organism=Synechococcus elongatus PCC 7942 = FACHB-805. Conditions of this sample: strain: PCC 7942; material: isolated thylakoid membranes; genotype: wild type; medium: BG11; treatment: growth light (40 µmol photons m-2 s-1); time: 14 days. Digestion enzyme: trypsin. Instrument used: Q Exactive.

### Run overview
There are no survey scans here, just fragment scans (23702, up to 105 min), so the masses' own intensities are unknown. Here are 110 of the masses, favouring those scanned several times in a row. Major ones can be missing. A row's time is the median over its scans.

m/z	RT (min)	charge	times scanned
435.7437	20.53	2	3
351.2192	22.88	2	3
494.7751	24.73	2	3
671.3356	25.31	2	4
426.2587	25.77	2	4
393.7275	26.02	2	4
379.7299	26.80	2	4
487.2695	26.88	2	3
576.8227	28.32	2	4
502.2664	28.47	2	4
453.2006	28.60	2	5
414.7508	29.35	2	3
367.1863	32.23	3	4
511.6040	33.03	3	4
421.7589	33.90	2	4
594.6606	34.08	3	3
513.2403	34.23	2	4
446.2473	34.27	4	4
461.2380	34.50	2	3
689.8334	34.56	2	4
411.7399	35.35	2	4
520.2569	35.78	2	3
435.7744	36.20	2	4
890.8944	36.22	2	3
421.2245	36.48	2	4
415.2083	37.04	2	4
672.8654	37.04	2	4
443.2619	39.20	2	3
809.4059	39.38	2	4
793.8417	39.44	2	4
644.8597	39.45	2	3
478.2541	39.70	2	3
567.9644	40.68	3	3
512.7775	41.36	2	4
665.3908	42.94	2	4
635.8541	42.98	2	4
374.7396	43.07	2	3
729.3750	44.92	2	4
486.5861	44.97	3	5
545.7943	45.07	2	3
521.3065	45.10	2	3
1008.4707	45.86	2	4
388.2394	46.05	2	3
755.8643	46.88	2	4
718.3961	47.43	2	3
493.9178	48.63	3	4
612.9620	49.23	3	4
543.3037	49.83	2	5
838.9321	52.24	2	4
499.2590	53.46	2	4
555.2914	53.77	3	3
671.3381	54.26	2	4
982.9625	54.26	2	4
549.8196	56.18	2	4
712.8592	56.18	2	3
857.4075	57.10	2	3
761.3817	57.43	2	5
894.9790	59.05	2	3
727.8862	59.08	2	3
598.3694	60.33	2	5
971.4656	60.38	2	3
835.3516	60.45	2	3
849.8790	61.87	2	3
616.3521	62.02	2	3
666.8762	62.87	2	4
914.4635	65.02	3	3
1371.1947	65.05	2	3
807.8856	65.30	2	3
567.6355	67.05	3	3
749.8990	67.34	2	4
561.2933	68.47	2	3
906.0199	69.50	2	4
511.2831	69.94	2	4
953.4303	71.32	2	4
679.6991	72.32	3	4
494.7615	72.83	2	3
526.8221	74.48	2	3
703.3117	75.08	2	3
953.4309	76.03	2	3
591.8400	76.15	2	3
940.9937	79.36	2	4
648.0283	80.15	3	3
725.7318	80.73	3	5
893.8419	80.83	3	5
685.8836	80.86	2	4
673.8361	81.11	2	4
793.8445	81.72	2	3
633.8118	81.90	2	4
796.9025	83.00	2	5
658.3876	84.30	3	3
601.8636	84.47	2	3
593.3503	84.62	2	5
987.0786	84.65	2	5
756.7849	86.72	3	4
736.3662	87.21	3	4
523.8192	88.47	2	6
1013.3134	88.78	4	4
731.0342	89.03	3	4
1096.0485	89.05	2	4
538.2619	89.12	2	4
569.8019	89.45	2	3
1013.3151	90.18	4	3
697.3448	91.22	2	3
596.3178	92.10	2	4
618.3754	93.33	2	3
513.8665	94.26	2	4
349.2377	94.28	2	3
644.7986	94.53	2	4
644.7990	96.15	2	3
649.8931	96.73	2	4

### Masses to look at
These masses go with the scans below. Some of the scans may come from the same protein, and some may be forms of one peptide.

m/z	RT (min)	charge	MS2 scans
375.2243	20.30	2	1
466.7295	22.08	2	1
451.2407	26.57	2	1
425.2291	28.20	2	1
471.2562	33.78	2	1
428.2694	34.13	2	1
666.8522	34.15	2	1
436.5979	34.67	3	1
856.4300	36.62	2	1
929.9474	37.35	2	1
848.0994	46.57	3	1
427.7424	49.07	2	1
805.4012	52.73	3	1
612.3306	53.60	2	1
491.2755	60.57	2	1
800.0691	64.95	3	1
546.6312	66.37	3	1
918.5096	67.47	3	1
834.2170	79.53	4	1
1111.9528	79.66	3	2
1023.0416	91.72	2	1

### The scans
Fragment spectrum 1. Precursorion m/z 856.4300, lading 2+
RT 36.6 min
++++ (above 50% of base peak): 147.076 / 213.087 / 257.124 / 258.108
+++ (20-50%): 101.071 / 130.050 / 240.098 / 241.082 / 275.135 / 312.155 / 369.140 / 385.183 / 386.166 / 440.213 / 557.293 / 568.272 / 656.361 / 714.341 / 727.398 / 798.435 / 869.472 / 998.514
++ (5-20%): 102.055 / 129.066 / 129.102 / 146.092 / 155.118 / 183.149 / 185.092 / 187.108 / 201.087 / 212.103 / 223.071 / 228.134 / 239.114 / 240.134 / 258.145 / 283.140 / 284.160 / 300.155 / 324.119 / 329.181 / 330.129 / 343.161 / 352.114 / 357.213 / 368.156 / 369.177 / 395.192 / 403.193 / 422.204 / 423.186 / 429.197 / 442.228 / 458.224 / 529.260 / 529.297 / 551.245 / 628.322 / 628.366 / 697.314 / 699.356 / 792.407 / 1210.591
Matched peaks:
y1 +Q: 147.076
y2 +Q: 275.135
y3 +Q: 403.193
y6 +PDV: 714.341
b2 +KE: 258.145
b4 +EA: 458.224
b5 +V: 557.293
b6 +V: 656.361
b7 +A: 727.398
b8 +A: 798.435
b9 +A: 869.472
b10 +E: 998.514
b12 +PD: 1210.591
y1-H2O: 129.066
y1-NH3: 130.050
y2-H2O: 257.124
y2-NH3: 258.108
y3-H2O: 385.183
y3-NH3: 386.166
y6-NH3: 697.314
b2-H2O: 240.134
b3-H2O: 369.177
b4-H2O: 440.213
a5: 529.297
a6: 628.366
internal-PD-CO: 185.092
internal-EA: 201.087
internal-PD: 213.087
internal-VQ: 228.134
internal-EAV: 300.155
internal-PDV: 312.155
internal-EEA: 330.129
internal-DVQ: 343.161
internal-EEAV: 429.197
internal-PDVQQ: 568.272
immonium Q: 101.071
immonium E: 102.055
Rank 1: KEEAVVAAAEPDVQQQ
Probability correct: 99%
Protein: Large-conductance mechanosensitive channel (mscL, Q31LP8)

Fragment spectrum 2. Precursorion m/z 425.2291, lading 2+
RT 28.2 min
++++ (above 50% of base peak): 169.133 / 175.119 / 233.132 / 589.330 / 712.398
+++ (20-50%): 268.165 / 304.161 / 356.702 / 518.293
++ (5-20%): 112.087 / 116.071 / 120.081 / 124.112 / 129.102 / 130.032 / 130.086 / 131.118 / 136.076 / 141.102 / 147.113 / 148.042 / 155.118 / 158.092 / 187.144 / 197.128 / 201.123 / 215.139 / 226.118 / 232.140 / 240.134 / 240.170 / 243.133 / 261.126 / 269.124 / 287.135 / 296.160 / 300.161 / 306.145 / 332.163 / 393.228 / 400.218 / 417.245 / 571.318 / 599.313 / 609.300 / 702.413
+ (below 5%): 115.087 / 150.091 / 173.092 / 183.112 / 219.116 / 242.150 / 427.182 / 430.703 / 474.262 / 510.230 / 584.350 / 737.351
Matched peaks:
y1 +R: 175.119
y2 +E: 304.161
y3 +L: 417.245
y4 +T: 518.293
y5 +A: 589.330
y6 +L: 702.413
b2 +M(+15.99)L: 261.126
b3 +A: 332.163
y1-NH3: 158.092
y2-NH3: 287.135
y3-NH3: 400.218
y5-H2O: 571.318
b2-CH4SO: 197.128
b3-CH4SO: 268.165
a2: 233.132
p-CH4SO 2+: 393.228
internal-AT: 173.092
internal-TL-CO: 187.144
internal-TL: 215.139
internal-LE: 243.133
immonium R-NH3: 112.087
Rank 1: M(+15.99)LATLER
Probability correct: 99%
Protein: Large-conductance mechanosensitive channel (mscL, Q31LP8)

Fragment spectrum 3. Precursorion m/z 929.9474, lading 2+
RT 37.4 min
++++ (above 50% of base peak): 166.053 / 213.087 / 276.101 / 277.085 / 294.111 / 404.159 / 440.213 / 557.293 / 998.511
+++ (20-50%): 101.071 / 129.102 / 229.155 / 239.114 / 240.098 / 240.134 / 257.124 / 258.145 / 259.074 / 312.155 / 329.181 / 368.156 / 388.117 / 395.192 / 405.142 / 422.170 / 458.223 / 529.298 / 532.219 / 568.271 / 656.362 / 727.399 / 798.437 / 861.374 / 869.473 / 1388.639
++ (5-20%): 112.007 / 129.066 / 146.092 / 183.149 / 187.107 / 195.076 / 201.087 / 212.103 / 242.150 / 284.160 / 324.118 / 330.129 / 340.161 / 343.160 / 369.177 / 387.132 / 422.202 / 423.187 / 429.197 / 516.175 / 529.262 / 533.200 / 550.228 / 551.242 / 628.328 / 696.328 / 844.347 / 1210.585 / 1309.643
Compared with scan 1, the neutral mass is about 147.03 Da heavier. Shared peaks include that scan's b4, b5, b6, b7, b8, b9, b10 and b12. Moved by the same mass: scan 1's y1 to 294.111 (y2 here), y2 to 422.170 (y3 here), y3 to 550.228 (y4 here), y6 to 861.374 (y7 here).
Matched peaks:
y1 +M(+15.99): 166.053
y2 +Q: 294.111
y3 +Q: 422.170
y4 +Q: 550.228
y7 +PDV: 861.374
b2 +KE: 258.145
b4 +EA: 458.223
b5 +V: 557.293
b6 +V: 656.362
b7 +A: 727.399
b8 +A: 798.437
b9 +A: 869.473
b10 +E: 998.511
b12 +PD: 1210.585
y2-H2O: 276.101
y2-NH3: 277.085
y3-H2O: 404.159
y3-NH3: 405.142
y4-H2O: 532.219
y4-NH3: 533.200
y7-NH3: 844.347
b2-H2O: 240.134
b3-H2O: 369.177
b4-H2O: 440.213
a5: 529.298
internal-EA: 201.087
internal-PD: 213.087
internal-VAA: 242.150
internal-QQ: 257.124
internal-PDV: 312.155
internal-EEA: 330.129
internal-DVQ: 343.160
internal-EEAV: 429.197
internal-PDVQQ: 568.271
internal-PDVQQQ: 696.328
immonium Q: 101.071
Rank 1: KEEAVVAAAEPDVQQQM(+15.99)
Probability correct: 99%
Protein: Large-conductance mechanosensitive channel (mscL, Q31LP8)

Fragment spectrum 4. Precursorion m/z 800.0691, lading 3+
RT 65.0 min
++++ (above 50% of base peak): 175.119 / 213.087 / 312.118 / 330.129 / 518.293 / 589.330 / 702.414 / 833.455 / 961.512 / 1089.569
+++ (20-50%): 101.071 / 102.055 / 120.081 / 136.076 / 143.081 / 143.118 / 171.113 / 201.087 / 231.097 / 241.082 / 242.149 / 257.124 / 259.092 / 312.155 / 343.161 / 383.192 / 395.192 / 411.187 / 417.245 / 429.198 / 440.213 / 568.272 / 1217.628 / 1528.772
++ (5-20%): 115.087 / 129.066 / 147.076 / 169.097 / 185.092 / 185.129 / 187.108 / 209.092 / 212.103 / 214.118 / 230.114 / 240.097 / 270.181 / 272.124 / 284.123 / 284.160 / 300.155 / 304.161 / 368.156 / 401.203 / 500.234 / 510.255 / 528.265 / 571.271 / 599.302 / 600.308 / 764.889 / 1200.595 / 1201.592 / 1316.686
Against scan 2, this peptide measures about 1548.74 Da heavier. The peaks in common include that scan's y1, y2, y3, y4, y5 and y6.
Matched peaks:
y1 +R: 175.119
y2 +E: 304.161
y3 +L: 417.245
y4 +T: 518.293
y5 +A: 589.330
y6 +L: 702.414
y7 +M: 833.455
y8 +Q: 961.512
y9 +Q: 1089.569
y10 +Q: 1217.628
y11 +V: 1316.686
y13 +PD: 1528.772
y13 2+: 764.889
b2 +EE: 259.092
b3 +A: 330.129
b4 +V: 429.198
b5 +V: 528.265
b6 +A: 599.302
y10-NH3: 1200.595
y10-H2O 2+: 600.308
b2-H2O: 241.082
b3-H2O: 312.118
b4-H2O: 411.187
b5-H2O: 510.255
a1: 102.055
a2: 231.097
a4: 401.203
internal-AA-CO: 115.087
internal-AA: 143.081
internal-AV-CO: 143.118
internal-AV: 171.113
internal-PD-CO: 185.092
internal-LA: 185.129
internal-EA: 201.087
internal-PD: 213.087
internal-AAA: 214.118
internal-VAA: 242.149
internal-QQ: 257.124
internal-AVV: 270.181
internal-AAE: 272.124
internal-EAV: 300.155
internal-PDV: 312.155
internal-DVQ: 343.161
internal-PDVQ: 440.213
internal-PDVQQ: 568.272
immonium Q: 101.071
y10-NH3 M+1: 1201.592
Rank 1: EEAVVAAAEPDVQQQMLATLER
Probability correct: 99%
Protein: Large-conductance mechanosensitive channel (mscL, Q31LP8)

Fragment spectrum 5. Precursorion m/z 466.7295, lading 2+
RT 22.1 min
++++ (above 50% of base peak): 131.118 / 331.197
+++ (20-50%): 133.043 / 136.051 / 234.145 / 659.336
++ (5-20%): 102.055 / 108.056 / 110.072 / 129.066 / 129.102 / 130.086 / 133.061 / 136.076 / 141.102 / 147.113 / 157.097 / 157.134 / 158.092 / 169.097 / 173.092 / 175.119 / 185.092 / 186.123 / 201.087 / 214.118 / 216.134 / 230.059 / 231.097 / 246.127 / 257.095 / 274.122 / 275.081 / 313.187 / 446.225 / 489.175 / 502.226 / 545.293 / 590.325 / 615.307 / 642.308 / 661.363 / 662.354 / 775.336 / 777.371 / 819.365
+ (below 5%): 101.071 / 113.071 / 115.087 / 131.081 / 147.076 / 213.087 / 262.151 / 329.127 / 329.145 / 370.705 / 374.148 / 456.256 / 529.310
Matched peaks:
y1 +K: 147.113
y2 +S: 234.145
y3 +P: 331.197
y4 +D: 446.225
y5 +V: 545.293
y6 +N: 659.336
y7 +C(+57.02): 819.365
b2 +LC(+57.02): 274.122
y1-H2O: 129.102
y1-NH3: 130.086
y2-H2O: 216.134
y3-H2O: 313.187
y6-NH3: 642.308
a2: 246.127
internal-NVD: 329.145
internal-C(+57.02)NV: 374.148
internal-C(+57.02)NVD: 489.175
immonium C(cam): 133.043
Rank 1: LC(+57.02)NVDPSK
Probability correct: 99%
Protein: Metallothionein (smtA, P30331)

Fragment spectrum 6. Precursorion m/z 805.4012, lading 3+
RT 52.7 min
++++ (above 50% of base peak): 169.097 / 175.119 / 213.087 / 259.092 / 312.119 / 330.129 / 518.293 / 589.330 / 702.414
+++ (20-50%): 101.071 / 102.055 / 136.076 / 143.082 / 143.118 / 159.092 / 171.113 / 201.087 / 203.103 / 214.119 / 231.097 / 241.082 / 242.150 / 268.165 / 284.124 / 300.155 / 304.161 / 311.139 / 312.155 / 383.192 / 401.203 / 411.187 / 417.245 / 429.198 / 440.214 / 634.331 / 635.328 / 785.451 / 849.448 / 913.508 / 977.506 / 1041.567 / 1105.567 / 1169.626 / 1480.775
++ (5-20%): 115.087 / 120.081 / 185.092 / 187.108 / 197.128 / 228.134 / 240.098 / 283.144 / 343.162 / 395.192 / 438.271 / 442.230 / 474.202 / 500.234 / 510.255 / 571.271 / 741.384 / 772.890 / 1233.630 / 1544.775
Compared with scan 4, the neutral mass is about 16.00 Da heavier. The peaks in common include scan 4's b3, b4, y1, y2, y3, y4, y5 and y6. Moved by the same mass: scan 4's y7 to 849.448, y8 to 977.506, y9 to 1105.567, y10 to 1233.630, y13 to 1544.775.
Matched peaks:
y1 +R: 175.119
y2 +E: 304.161
y3 +L: 417.245
y4 +T: 518.293
y5 +A: 589.330
y6 +L: 702.414
y7 +M(+15.99): 849.448
y8 +Q: 977.506
y9 +Q: 1105.567
y10 +Q: 1233.630
y13 +PDV: 1544.775
y13 2+: 772.890
b2 +EE: 259.092
b3 +A: 330.129
b4 +V: 429.198
b8: 741.384
y7-CH4SO: 785.451
y8-CH4SO: 913.508
y9-CH4SO: 1041.567
y10-CH4SO: 1169.626
y13-CH4SO: 1480.775
b2-H2O: 241.082
b3-H2O: 312.119
b4-H2O: 411.187
b5-H2O: 510.255
a1: 102.055
a2: 231.097
a4: 401.203
internal-AA-CO: 115.087
internal-AA: 143.082
internal-AV-CO: 143.118
internal-AV: 171.113
internal-PD-CO: 185.092
internal-EA: 201.087
internal-PD: 213.087
internal-AAA: 214.119
internal-VQ: 228.134
internal-VAA: 242.150
internal-EAV: 300.155
internal-PDV: 312.155
internal-DVQ: 343.162
internal-PDVQ: 440.214
immonium Q: 101.071
Rank 1: EEAVVAAAEPDVQQQM(+15.99)LATLER
Probability correct: 99%
Protein: Large-conductance mechanosensitive channel (mscL, Q31LP8)

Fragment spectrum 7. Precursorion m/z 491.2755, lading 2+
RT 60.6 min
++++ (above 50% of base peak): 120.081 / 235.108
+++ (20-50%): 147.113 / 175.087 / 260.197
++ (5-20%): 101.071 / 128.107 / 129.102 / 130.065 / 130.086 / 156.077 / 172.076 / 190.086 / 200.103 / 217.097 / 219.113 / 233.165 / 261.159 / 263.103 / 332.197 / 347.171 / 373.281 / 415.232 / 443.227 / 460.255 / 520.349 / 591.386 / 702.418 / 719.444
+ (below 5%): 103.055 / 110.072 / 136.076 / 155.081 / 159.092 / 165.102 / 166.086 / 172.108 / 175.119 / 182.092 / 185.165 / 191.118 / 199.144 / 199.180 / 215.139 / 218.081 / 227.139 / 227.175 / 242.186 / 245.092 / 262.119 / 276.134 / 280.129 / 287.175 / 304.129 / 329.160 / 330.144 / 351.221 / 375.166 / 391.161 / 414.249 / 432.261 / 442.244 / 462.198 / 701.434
Matched peaks:
y1 +K: 147.113
y2 +L: 260.197
y3 +I: 373.281
y4 +F: 520.349
y5 +A: 591.386
y6 +Q: 719.444
b2 +DF: 263.103
b3 +Q: 391.161
b4 +A: 462.198
y1-H2O: 129.102
y1-NH3: 130.086
y2-H2O: 242.186
y6-NH3: 702.418
b2-H2O: 245.092
a2: 235.108
internal-QA-CO: 172.108
internal-AF-CO: 191.118
internal-IL-CO: 199.180
internal-QA: 200.103
internal-AF: 219.113
internal-IL: 227.175
internal-FI-CO: 233.165
internal-FI: 261.159
internal-FQ: 276.134
internal-AFI: 332.197
internal-FQA: 347.171
internal-QAFI: 460.255
immonium Q: 101.071
immonium F: 120.081
Rank 1: DFQAFILK
Probability correct: 99%
Protein: Large-conductance mechanosensitive channel (mscL, Q31LP8)

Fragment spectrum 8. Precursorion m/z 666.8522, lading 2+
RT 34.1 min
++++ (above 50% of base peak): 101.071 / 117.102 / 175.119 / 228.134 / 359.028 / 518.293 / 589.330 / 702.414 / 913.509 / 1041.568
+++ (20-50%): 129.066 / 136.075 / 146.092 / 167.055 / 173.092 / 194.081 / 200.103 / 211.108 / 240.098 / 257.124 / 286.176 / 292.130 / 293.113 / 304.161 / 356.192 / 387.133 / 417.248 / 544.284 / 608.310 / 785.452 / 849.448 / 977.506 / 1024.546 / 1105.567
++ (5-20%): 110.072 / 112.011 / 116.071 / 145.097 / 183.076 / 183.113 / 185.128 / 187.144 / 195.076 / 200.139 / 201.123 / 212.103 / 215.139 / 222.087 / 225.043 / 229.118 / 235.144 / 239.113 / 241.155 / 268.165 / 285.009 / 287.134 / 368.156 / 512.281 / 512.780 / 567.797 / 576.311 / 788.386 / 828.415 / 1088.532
Relative to scan 2, the neutral mass is about 483.25 Da heavier. Shared peaks include that scan's y1, y2, y3, y4, y5 and y6.
Matched peaks:
y1 +R: 175.119
y2 +E: 304.161
y3 +L: 417.248
y4 +T: 518.293
y5 +A: 589.330
y6 +L: 702.414
y7 +M(+15.99): 849.448
y8 +Q: 977.506
y9 +Q: 1105.567
b2 +VQ: 228.134
b3 +Q: 356.192
y2-NH3: 287.134
y7-CH4SO: 785.452
y8-CH4SO: 913.509
y9-CH4SO: 1041.568
y9-NH3: 1088.532
y9-H2O 2+: 544.284
y10-H2O 2+: 608.310
b2-NH3: 211.108
a2: 200.139
internal-LAT-H2O: 268.165
internal-LAT: 286.176
immonium Q: 101.071
Rank 1: VQQQM(+15.99)LATLER
Probability correct: 99%
Protein: Large-conductance mechanosensitive channel (mscL, Q31LP8)

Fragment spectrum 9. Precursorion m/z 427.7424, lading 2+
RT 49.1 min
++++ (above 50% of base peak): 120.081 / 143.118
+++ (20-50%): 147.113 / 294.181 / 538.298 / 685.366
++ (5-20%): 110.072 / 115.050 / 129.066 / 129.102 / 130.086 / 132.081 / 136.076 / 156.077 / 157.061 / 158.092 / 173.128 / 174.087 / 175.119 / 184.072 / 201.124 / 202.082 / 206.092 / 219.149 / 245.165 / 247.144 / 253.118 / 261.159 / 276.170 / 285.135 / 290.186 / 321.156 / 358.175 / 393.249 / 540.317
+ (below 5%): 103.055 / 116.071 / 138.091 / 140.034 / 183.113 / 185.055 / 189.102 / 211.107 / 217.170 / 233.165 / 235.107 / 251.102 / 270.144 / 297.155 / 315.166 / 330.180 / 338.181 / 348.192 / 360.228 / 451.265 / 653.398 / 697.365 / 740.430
Matched peaks:
y1 +K: 147.113
y2 +F: 294.181
y3 +V: 393.249
y4 +F: 540.317
y5 +I: 653.398
y6 +S: 740.430
b2 +NS: 202.082
b3 +I: 315.166
y1-H2O: 129.102
y1-NH3: 130.086
y2-H2O: 276.170
b2-H2O: 184.072
b2-NH3: 185.055
b3-H2O: 297.155
a2: 174.087
internal-SIF-H2O: 330.180
internal-SIF: 348.192
internal-IFV: 360.228
immonium F: 120.081
Rank 1: NSIFVFK
Probability correct: 99%
Protein: Uncharacterized protein (Synpcc7942_1633, Q31MQ6)

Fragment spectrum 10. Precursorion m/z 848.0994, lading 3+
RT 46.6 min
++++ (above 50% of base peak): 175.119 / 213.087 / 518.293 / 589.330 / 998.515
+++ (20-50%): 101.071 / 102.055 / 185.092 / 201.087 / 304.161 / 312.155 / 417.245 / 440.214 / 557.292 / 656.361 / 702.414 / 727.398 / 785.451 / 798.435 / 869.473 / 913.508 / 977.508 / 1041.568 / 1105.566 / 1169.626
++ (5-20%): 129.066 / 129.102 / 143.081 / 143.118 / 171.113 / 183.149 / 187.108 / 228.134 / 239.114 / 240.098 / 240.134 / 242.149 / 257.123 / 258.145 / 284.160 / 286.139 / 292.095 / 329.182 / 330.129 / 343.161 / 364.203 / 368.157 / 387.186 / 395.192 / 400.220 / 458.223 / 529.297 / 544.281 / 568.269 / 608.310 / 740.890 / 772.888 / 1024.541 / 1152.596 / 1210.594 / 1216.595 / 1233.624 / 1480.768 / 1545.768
Compared with scan 6, the neutral mass is about 128.09 Da heavier. Shared peaks include that scan's y3, y4, y5, y6, y8, y9, y10 and y13 2+. Moved by the same mass: that scan's b2 to 387.186 (b3 here), b3 to 458.223 (b4 here), b4 to 557.292 (b5 here), b8 to 869.473 (b9 here).
Matched peaks:
y1 +R: 175.119
y2 +E: 304.161
y3 +L: 417.245
y4 +T: 518.293
y5 +A: 589.330
y6 +L: 702.414
y8 +QM(+15.99): 977.508
y9 +Q: 1105.566
y10 +Q: 1233.624
y13 2+ +PDV: 772.888
b2 +KE: 258.145
b3 +E: 387.186
b4 +A: 458.223
b5 +V: 557.292
b6 +V: 656.361
b7 +A: 727.398
b7 2+: 364.203
b8 +A: 798.435
b9 +A: 869.473
b10 +E: 998.515
b12 +PD: 1210.594
y3-NH3: 400.220
y7-CH4SO: 785.451
y8-CH4SO: 913.508
y9-CH4SO: 1041.568
y9-H2O 2+: 544.281
y10-CH4SO: 1169.626
y10-NH3: 1216.595
y10-H2O 2+: 608.310
y13-CH4SO: 1480.768
y13-CH4SO 2+: 740.890
b2-H2O: 240.134
b3-H2O 2+: 185.092
b4-H2O: 440.214
a5: 529.297
internal-AA: 143.081
internal-AV-CO: 143.118
internal-AV: 171.113
internal-EA: 201.087
internal-PD: 213.087
internal-VQ: 228.134
internal-VAA: 242.149
internal-QQ: 257.123
internal-PDV: 312.155
internal-EEA: 330.129
internal-DVQ: 343.161
internal-PDVQQ: 568.269
immonium Q: 101.071
immonium E: 102.055
Rank 1: KEEAVVAAAEPDVQQQM(+15.99)LATLER
Probability correct: 99%
Protein: Large-conductance mechanosensitive channel (mscL, Q31LP8)

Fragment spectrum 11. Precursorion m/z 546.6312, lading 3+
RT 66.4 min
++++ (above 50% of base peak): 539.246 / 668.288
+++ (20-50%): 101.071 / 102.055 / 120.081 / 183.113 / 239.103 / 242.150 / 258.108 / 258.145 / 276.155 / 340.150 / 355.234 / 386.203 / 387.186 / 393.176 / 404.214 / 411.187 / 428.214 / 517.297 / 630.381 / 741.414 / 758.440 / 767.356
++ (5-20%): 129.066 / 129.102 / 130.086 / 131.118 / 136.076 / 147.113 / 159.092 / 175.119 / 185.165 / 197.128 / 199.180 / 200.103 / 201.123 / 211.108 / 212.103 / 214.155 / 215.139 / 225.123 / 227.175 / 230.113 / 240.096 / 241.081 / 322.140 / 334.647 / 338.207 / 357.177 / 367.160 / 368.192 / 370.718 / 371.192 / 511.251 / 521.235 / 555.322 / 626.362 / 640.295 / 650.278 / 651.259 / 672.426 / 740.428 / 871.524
Matched peaks: no ion series assigned
Rank 1: unknown

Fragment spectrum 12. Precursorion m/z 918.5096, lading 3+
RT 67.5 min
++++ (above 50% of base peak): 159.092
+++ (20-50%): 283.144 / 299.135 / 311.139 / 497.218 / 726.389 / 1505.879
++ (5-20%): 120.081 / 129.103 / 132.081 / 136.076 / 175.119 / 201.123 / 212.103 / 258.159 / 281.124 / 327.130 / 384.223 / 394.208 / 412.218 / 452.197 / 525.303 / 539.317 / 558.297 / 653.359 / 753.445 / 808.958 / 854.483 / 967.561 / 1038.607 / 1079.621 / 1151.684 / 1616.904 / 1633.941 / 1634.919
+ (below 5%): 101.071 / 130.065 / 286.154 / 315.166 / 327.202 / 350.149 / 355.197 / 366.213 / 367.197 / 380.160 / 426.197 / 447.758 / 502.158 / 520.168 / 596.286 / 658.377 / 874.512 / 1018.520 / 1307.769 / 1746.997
Matched peaks:
y1 +R: 175.119
y5: 558.297
y6 2+ +A: 315.166
y7 +P: 726.389
y8 +K: 854.483
y9 +I: 967.561
y10 +A: 1038.607
y11 +L: 1151.684
y13 +GV: 1307.769
y15 +PT: 1505.879
y15 2+: 753.445
y16 +Q: 1633.941
y17 +I: 1746.997
y21 2+: 1079.621
b2 +FY: 311.139
b3 +W: 497.218
b4 +V: 596.286
y16-NH3: 1616.904
y16-NH3 2+: 808.958
a2: 283.144
internal-SI: 201.123
internal-PN: 212.103
internal-WV-CO: 258.159
internal-PNS-H2O: 281.124
internal-WV: 286.154
internal-PNS: 299.135
internal-YW: 350.149
internal-PTGV: 355.197
internal-PNSI: 412.218
internal-PNSII: 525.303
internal-PTGVLA: 539.317
internal-PNSIIQ: 653.359
immonium Q: 101.071
immonium F: 120.081
immonium Y: 136.076
immonium W: 159.092
Rank 1: FYWVPNSIIQPTGVLAIKPAPATNR
Probability correct: 99%
Protein: Uncharacterized protein (Synpcc7942_0575, Q31QR2)

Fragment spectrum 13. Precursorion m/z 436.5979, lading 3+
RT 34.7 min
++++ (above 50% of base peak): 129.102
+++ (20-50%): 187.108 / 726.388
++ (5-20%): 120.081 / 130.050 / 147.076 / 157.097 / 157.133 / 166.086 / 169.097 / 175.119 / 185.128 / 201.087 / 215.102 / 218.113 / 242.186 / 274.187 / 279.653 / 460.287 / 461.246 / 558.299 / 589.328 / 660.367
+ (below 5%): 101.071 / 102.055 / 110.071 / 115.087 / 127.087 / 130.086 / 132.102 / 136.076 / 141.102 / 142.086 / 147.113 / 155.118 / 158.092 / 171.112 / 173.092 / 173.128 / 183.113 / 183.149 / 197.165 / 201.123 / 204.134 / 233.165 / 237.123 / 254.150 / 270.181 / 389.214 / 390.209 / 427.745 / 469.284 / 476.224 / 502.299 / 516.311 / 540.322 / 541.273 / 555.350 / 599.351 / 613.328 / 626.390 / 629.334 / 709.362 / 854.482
Compared with scan 12, this peptide measures about 1445.74 Da lighter. The peaks in common include scan 12's y1, y5, y7 and y8.
Matched peaks:
y1 +R: 175.119
y3 +TN: 390.209
y4 +A: 461.246
y5 +P: 558.299
y5 2+: 279.653
y6 +A: 629.334
y7 +P: 726.388
y8 +K: 854.482
y8 2+: 427.745
b2 +GV: 157.097
b3 +L: 270.181
y1-NH3: 158.092
y5-NH3: 541.273
y7-NH3: 709.362
a2: 129.102
a3: 242.186
internal-PA-CO: 141.102
internal-LA-CO: 157.133
internal-PA: 169.097
internal-AT: 173.092
internal-LA: 185.128
Rank 1: GVLAIKPAPATNR
Probability correct: 99%
Protein: Uncharacterized protein (Synpcc7942_0575, Q31QR2)

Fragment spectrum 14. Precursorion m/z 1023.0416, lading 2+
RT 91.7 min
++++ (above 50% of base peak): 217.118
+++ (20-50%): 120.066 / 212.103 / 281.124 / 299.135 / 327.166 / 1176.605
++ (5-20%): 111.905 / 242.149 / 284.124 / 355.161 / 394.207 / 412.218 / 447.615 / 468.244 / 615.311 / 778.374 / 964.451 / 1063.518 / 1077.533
Matched peaks:
y1 +T: 120.066
y2 +P: 217.118
b5: 468.244
b9: 1077.533
b10 +V: 1176.605
y3-H2O: 327.166
internal-PN: 212.103
internal-IQ: 242.149
internal-PNS-H2O: 281.124
internal-PGE: 284.124
internal-PNS: 299.135
internal-PGEA: 355.161
internal-PNSI: 412.218
internal-PGEALF: 615.311
Rank 1: IPGEALFYWVPNSIIQPT
Probability correct: 90%
Protein: Uncharacterized protein (Synpcc7942_0575, Q31QR2)

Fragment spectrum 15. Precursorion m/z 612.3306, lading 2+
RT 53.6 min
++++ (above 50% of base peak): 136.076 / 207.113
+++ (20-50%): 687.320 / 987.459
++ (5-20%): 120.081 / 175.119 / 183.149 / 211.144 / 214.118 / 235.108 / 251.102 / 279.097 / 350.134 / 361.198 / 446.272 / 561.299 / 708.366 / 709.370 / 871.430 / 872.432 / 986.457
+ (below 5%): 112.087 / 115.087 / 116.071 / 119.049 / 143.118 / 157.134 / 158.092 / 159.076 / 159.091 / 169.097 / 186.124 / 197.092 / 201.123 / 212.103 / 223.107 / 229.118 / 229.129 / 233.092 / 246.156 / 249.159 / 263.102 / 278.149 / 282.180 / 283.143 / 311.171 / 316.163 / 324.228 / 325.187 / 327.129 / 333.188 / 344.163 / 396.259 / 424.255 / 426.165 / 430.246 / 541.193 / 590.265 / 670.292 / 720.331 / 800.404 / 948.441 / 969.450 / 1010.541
Matched peaks:
y1 +R: 175.119
y2 +W: 361.198
y5 +GGD: 590.265
y6 +P: 687.320
y6 2+: 344.163
y7 +I: 800.404
y9 +PL: 1010.541
b2 +VN: 214.118
b3 +P: 311.171
b4 +L: 424.255
y1-NH3: 158.092
y6-NH3: 670.292
b2-NH3: 197.092
a2: 186.124
a4: 396.259
immonium R-NH3: 112.087
immonium W: 159.091
Rank 1: VNPLIPGGDWR
Probability correct: 99%
Protein: Large-conductance mechanosensitive channel (mscL, Q31LP8)

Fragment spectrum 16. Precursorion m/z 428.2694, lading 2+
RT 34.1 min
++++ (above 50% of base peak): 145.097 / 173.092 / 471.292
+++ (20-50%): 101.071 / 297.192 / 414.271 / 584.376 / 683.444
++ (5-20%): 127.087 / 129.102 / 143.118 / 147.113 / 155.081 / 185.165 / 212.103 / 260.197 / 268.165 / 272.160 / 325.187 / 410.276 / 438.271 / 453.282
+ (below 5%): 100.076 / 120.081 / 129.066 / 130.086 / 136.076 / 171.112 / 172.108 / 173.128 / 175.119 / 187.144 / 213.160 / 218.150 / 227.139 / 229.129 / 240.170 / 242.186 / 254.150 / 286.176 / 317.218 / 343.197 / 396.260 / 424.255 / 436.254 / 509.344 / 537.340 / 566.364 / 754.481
Matched peaks:
y1 +K: 147.113
y2 +L: 260.197
y3 +G: 317.218
y4 +P: 414.271
y5 +G: 471.292
y6 +I: 584.376
y7 +V: 683.444
y8 +A: 754.481
b2 +TA: 173.092
b3 +V: 272.160
y1-H2O: 129.102
y1-NH3: 130.086
y2-H2O: 242.186
y4-H2O: 396.260
b2-H2O: 155.081
b3-H2O: 254.150
b5-H2O: 424.255
a2: 145.097
internal-AV-CO: 143.118
internal-AV: 171.112
internal-VI-CO: 185.165
internal-GPG: 212.103
internal-VI: 213.160
internal-IGP: 268.165
internal-IGPG: 325.187
Rank 1: TAVIGPGLK
Probability correct: 99%
Protein: Large-conductance mechanosensitive channel (mscL, Q31LP8)

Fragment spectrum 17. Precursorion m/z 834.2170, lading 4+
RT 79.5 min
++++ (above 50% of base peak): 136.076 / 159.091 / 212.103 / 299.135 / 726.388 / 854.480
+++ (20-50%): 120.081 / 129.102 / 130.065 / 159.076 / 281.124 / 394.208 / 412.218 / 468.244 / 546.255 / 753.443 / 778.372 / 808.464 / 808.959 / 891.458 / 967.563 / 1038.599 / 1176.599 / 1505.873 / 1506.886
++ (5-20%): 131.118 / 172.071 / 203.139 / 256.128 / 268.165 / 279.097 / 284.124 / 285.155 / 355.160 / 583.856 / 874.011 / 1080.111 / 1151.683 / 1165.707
Compared with scan 12, this peptide measures about 580.33 Da heavier. Recurring here: scan 12's y7, y8, y9, y10, y11, y15 and y15 2+. Shifted by that mass: that scan's b2 to 891.458 (b8 here), b4 to 1176.599 (b10 here).
Matched peaks:
y7: 726.388
y8 +K: 854.480
y9 +I: 967.563
y10 +A: 1038.599
y11 +L: 1151.683
y15: 1505.873
y15 2+: 753.443
y17 2+ +IQ: 874.011
b3 +IPG: 268.165
b5 +EA: 468.244
b8 +LFY: 891.458
b10 +WV: 1176.599
y16-H2O 2+: 808.464
y16-NH3 2+: 808.959
internal-TG: 159.076
internal-PN: 212.103
internal-PTG: 256.128
internal-PNS-H2O: 281.124
internal-PGE: 284.124
internal-PNS: 299.135
internal-PGEA: 355.160
internal-PNSI: 412.218
immonium F: 120.081
immonium Y: 136.076
immonium W: 159.091
y15 M+1: 1506.886
Rank 1: IPGEALFYWVPNSIIQPTGVLAIKPAPATNR
Probability correct: 90%
Protein: Uncharacterized protein (Synpcc7942_0575, Q31QR2)

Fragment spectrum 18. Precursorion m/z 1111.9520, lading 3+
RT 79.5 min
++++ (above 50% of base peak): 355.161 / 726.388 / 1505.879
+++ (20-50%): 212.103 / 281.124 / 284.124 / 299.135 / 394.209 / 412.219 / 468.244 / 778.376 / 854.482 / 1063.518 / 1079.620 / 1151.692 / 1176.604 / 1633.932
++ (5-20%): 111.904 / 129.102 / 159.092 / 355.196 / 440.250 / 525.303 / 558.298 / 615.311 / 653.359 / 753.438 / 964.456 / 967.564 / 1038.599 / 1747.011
The same neutral mass as scan 17, in a different charge state and at about the same time. Shared peaks include scan 17's b10, y7, y8, y9, y10, y11, y15 and y15 2+.
Matched peaks:
y5: 558.298
y7 +PA: 726.388
y8 +K: 854.482
y9 +I: 967.564
y10 +A: 1038.599
y11 +L: 1151.692
y15: 1505.879
y15 2+: 753.438
y16 +Q: 1633.932
y17 +I: 1747.011
y21 2+: 1079.620
b5: 468.244
b10: 1176.604
a5: 440.250
internal-PN: 212.103
internal-PNS-H2O: 281.124
internal-PGE: 284.124
internal-PNS: 299.135
internal-PGEA: 355.161
internal-PTGV: 355.196
internal-PNSI: 412.219
internal-PNSII: 525.303
internal-PGEALF: 615.311
internal-PNSIIQ: 653.359
immonium W: 159.092
Rank 1: IPGEALFYWVPNSIIQPTGVLAIKPAPATNR
Probability correct: 90%
Protein: Uncharacterized protein (Synpcc7942_0575, Q31QR2)

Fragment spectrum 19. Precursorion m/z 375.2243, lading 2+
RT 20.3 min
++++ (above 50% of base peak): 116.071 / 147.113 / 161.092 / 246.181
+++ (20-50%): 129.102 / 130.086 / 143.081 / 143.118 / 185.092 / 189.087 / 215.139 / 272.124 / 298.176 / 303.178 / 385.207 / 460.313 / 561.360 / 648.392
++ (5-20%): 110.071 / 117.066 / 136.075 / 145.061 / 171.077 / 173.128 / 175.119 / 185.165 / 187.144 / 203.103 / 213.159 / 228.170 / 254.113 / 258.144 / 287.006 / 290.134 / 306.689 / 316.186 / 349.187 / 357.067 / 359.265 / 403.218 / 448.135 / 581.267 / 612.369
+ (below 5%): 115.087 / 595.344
Matched peaks:
y1 +K: 147.113
y2 +V: 246.181
y3 +L: 359.265
y4 +T: 460.313
y5 +T: 561.360
y6 +S: 648.392
b2 +TS: 189.087
b3 +T: 290.134
y1-H2O: 129.102
y1-NH3: 130.086
y2-H2O: 228.170
y6-NH3 2+: 316.186
b2-H2O: 171.077
b3-H2O: 272.124
a2: 161.092
internal-TT-H2O: 185.092
internal-LV-CO: 185.165
internal-TL-CO: 187.144
internal-TT: 203.103
internal-LV: 213.159
internal-TL: 215.139
internal-STTL: 403.218
Rank 1: TSTTLVK
Probability correct: 99%
Protein: Metallothionein (smtA, P30331)

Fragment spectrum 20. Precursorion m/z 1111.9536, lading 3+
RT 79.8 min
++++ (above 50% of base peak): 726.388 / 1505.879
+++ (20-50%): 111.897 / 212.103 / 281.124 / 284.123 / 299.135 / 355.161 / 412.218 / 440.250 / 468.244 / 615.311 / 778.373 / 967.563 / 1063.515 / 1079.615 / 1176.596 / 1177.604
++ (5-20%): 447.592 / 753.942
Same neutral mass as scan 17, at another charge and at about the same time. The peaks in common include that scan's b5, b10, y7, y9 and y15.
Matched peaks:
y7: 726.388
y9 +IK: 967.563
y15: 1505.879
y21 2+: 1079.615
b5: 468.244
b10: 1176.596
a5: 440.250
internal-PN: 212.103
internal-PNS-H2O: 281.124
internal-PGE: 284.123
internal-PNS: 299.135
internal-PGEA: 355.161
internal-PNSI: 412.218
internal-PGEALF: 615.311
b10 M+1: 1177.604
Rank 1: IPGEALFYWVPNSIIQPTGVLAIKPAPATNR
Probability correct: 60%
Could also be: other - 40%
Protein: Uncharacterized protein (Synpcc7942_0575, Q31QR2), if the peptide is right

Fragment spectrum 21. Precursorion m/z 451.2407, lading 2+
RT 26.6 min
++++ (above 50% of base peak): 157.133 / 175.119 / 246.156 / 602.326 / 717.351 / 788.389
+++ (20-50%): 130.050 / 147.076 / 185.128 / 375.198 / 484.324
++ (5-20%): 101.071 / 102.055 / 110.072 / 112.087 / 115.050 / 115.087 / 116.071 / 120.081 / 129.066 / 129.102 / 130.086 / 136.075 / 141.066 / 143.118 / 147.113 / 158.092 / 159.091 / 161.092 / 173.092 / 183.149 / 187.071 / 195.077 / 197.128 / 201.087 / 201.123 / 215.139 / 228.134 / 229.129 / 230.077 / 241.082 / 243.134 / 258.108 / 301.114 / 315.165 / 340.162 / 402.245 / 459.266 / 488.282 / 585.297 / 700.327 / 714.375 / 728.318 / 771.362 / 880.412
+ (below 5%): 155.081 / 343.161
Matched peaks:
y1 +R: 175.119
y2 +A: 246.156
y3 +E: 375.198
y4 +L: 488.282
y5 +N: 602.326
y6 +D: 717.351
y7 +A: 788.389
b2 +IA: 185.128
y1-NH3: 158.092
y2-NH3: 229.129
y5-NH3: 585.297
y6-NH3: 700.327
y7-NH3: 771.362
a2: 157.133
internal-EA-CO: 173.092
internal-AD: 187.071
internal-EA: 201.087
internal-LE-CO: 215.139
internal-NL: 228.134
internal-DN: 230.077
internal-LE: 243.134
internal-ADN: 301.114
internal-DNL: 343.161
immonium E: 102.055
immonium R-NH3: 112.087
Rank 1: IADNLEAR
Probability correct: 99%
Protein: Large-conductance mechanosensitive channel (mscL, Q31LP8)

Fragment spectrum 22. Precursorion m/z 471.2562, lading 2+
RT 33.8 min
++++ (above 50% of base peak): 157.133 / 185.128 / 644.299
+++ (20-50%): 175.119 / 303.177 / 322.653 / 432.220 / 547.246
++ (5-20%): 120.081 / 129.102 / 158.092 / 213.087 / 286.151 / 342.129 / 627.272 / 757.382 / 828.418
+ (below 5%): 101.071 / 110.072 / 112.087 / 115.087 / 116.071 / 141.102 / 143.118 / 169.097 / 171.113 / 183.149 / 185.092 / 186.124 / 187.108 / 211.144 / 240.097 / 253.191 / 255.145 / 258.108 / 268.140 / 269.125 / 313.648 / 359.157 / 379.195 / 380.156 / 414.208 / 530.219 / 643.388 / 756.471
Matched peaks:
y1 +R: 175.119
y2 +Q: 303.177
y3 +E: 432.220
y4 +D: 547.246
y5 +P: 644.299
y5 2+: 322.653
y6 +L: 757.382
y6 2+: 379.195
y7 +A: 828.418
b2 +LA: 185.128
y1-NH3: 158.092
y2-NH3: 286.151
y3-H2O: 414.208
y4-NH3: 530.219
y5-NH3: 627.272
y5-H2O 2+: 313.648
a2: 157.133
internal-LP-CO: 183.149
internal-PD-CO: 185.092
internal-LP: 211.144
internal-PD: 213.087
internal-EQ-H2O: 240.097
internal-EQ: 258.108
internal-PDE: 342.129
immonium Q: 101.071
immonium R-NH3: 112.087
Rank 1: LALPDEQR
Probability correct: 99%
Protein: Uncharacterized protein (Synpcc7942_0575, Q31QR2)

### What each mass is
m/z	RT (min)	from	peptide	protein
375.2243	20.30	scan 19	TSTTLVK	smtA
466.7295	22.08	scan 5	LC(+57.02)NVDPSK	smtA
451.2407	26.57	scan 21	IADNLEAR	mscL
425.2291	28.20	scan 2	M(+15.99)LATLER	mscL
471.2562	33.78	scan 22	LALPDEQR	Uncharacterized protein (Q31QR2)
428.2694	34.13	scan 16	TAVIGPGLK	mscL
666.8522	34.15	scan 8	VQQQM(+15.99)LATLER	mscL
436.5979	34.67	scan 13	GVLAIKPAPATNR	Uncharacterized protein (Q31QR2)
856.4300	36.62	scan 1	KEEAVVAAAEPDVQQQ	mscL
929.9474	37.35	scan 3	KEEAVVAAAEPDVQQQM(+15.99)	mscL
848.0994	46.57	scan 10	KEEAVVAAAEPDVQQQM(+15.99)LATLER	mscL
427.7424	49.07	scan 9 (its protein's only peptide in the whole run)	NSIFVFK	Uncharacterized protein (Q31MQ6) (rests on one peptide)
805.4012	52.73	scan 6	EEAVVAAAEPDVQQQM(+15.99)LATLER	mscL
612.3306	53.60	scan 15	VNPLIPGGDWR	mscL
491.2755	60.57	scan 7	DFQAFILK	mscL
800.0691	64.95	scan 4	EEAVVAAAEPDVQQQMLATLER	mscL
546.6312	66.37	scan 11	not assigned	-
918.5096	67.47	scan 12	FYWVPNSIIQPTGVLAIKPAPATNR	Uncharacterized protein (Q31QR2)
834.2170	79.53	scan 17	IPGEALFYWVPNSIIQPTGVLAIKPAPATNR	Uncharacterized protein (Q31QR2)
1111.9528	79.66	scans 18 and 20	IPGEALFYWVPNSIIQPTGVLAIKPAPATNR	Uncharacterized protein (Q31QR2)
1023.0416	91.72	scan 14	IPGEALFYWVPNSIIQPT	Uncharacterized protein (Q31QR2)

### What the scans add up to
- Scans 1, 2, 3, 4, 6, 7, 8, 10, 15, 16 and 21: 10 peptides of Large-conductance mechanosensitive channel (mscL, Q31LP8). These scans cover residues 14-21, 53-72 and 103-133 of its 133 residues.
- Scans 5 and 19: 2 peptides of Metallothionein (smtA, P30331). These scans cover residues 2-8 and 15-22 of its 56 residues.
- Scans 12, 13, 14, 17, 18 and 22: 5 peptides of Uncharacterized protein (Synpcc7942_0575, Q31QR2). These scans cover residues 149-187 of its 187 residues. Scan 20 may belong here too.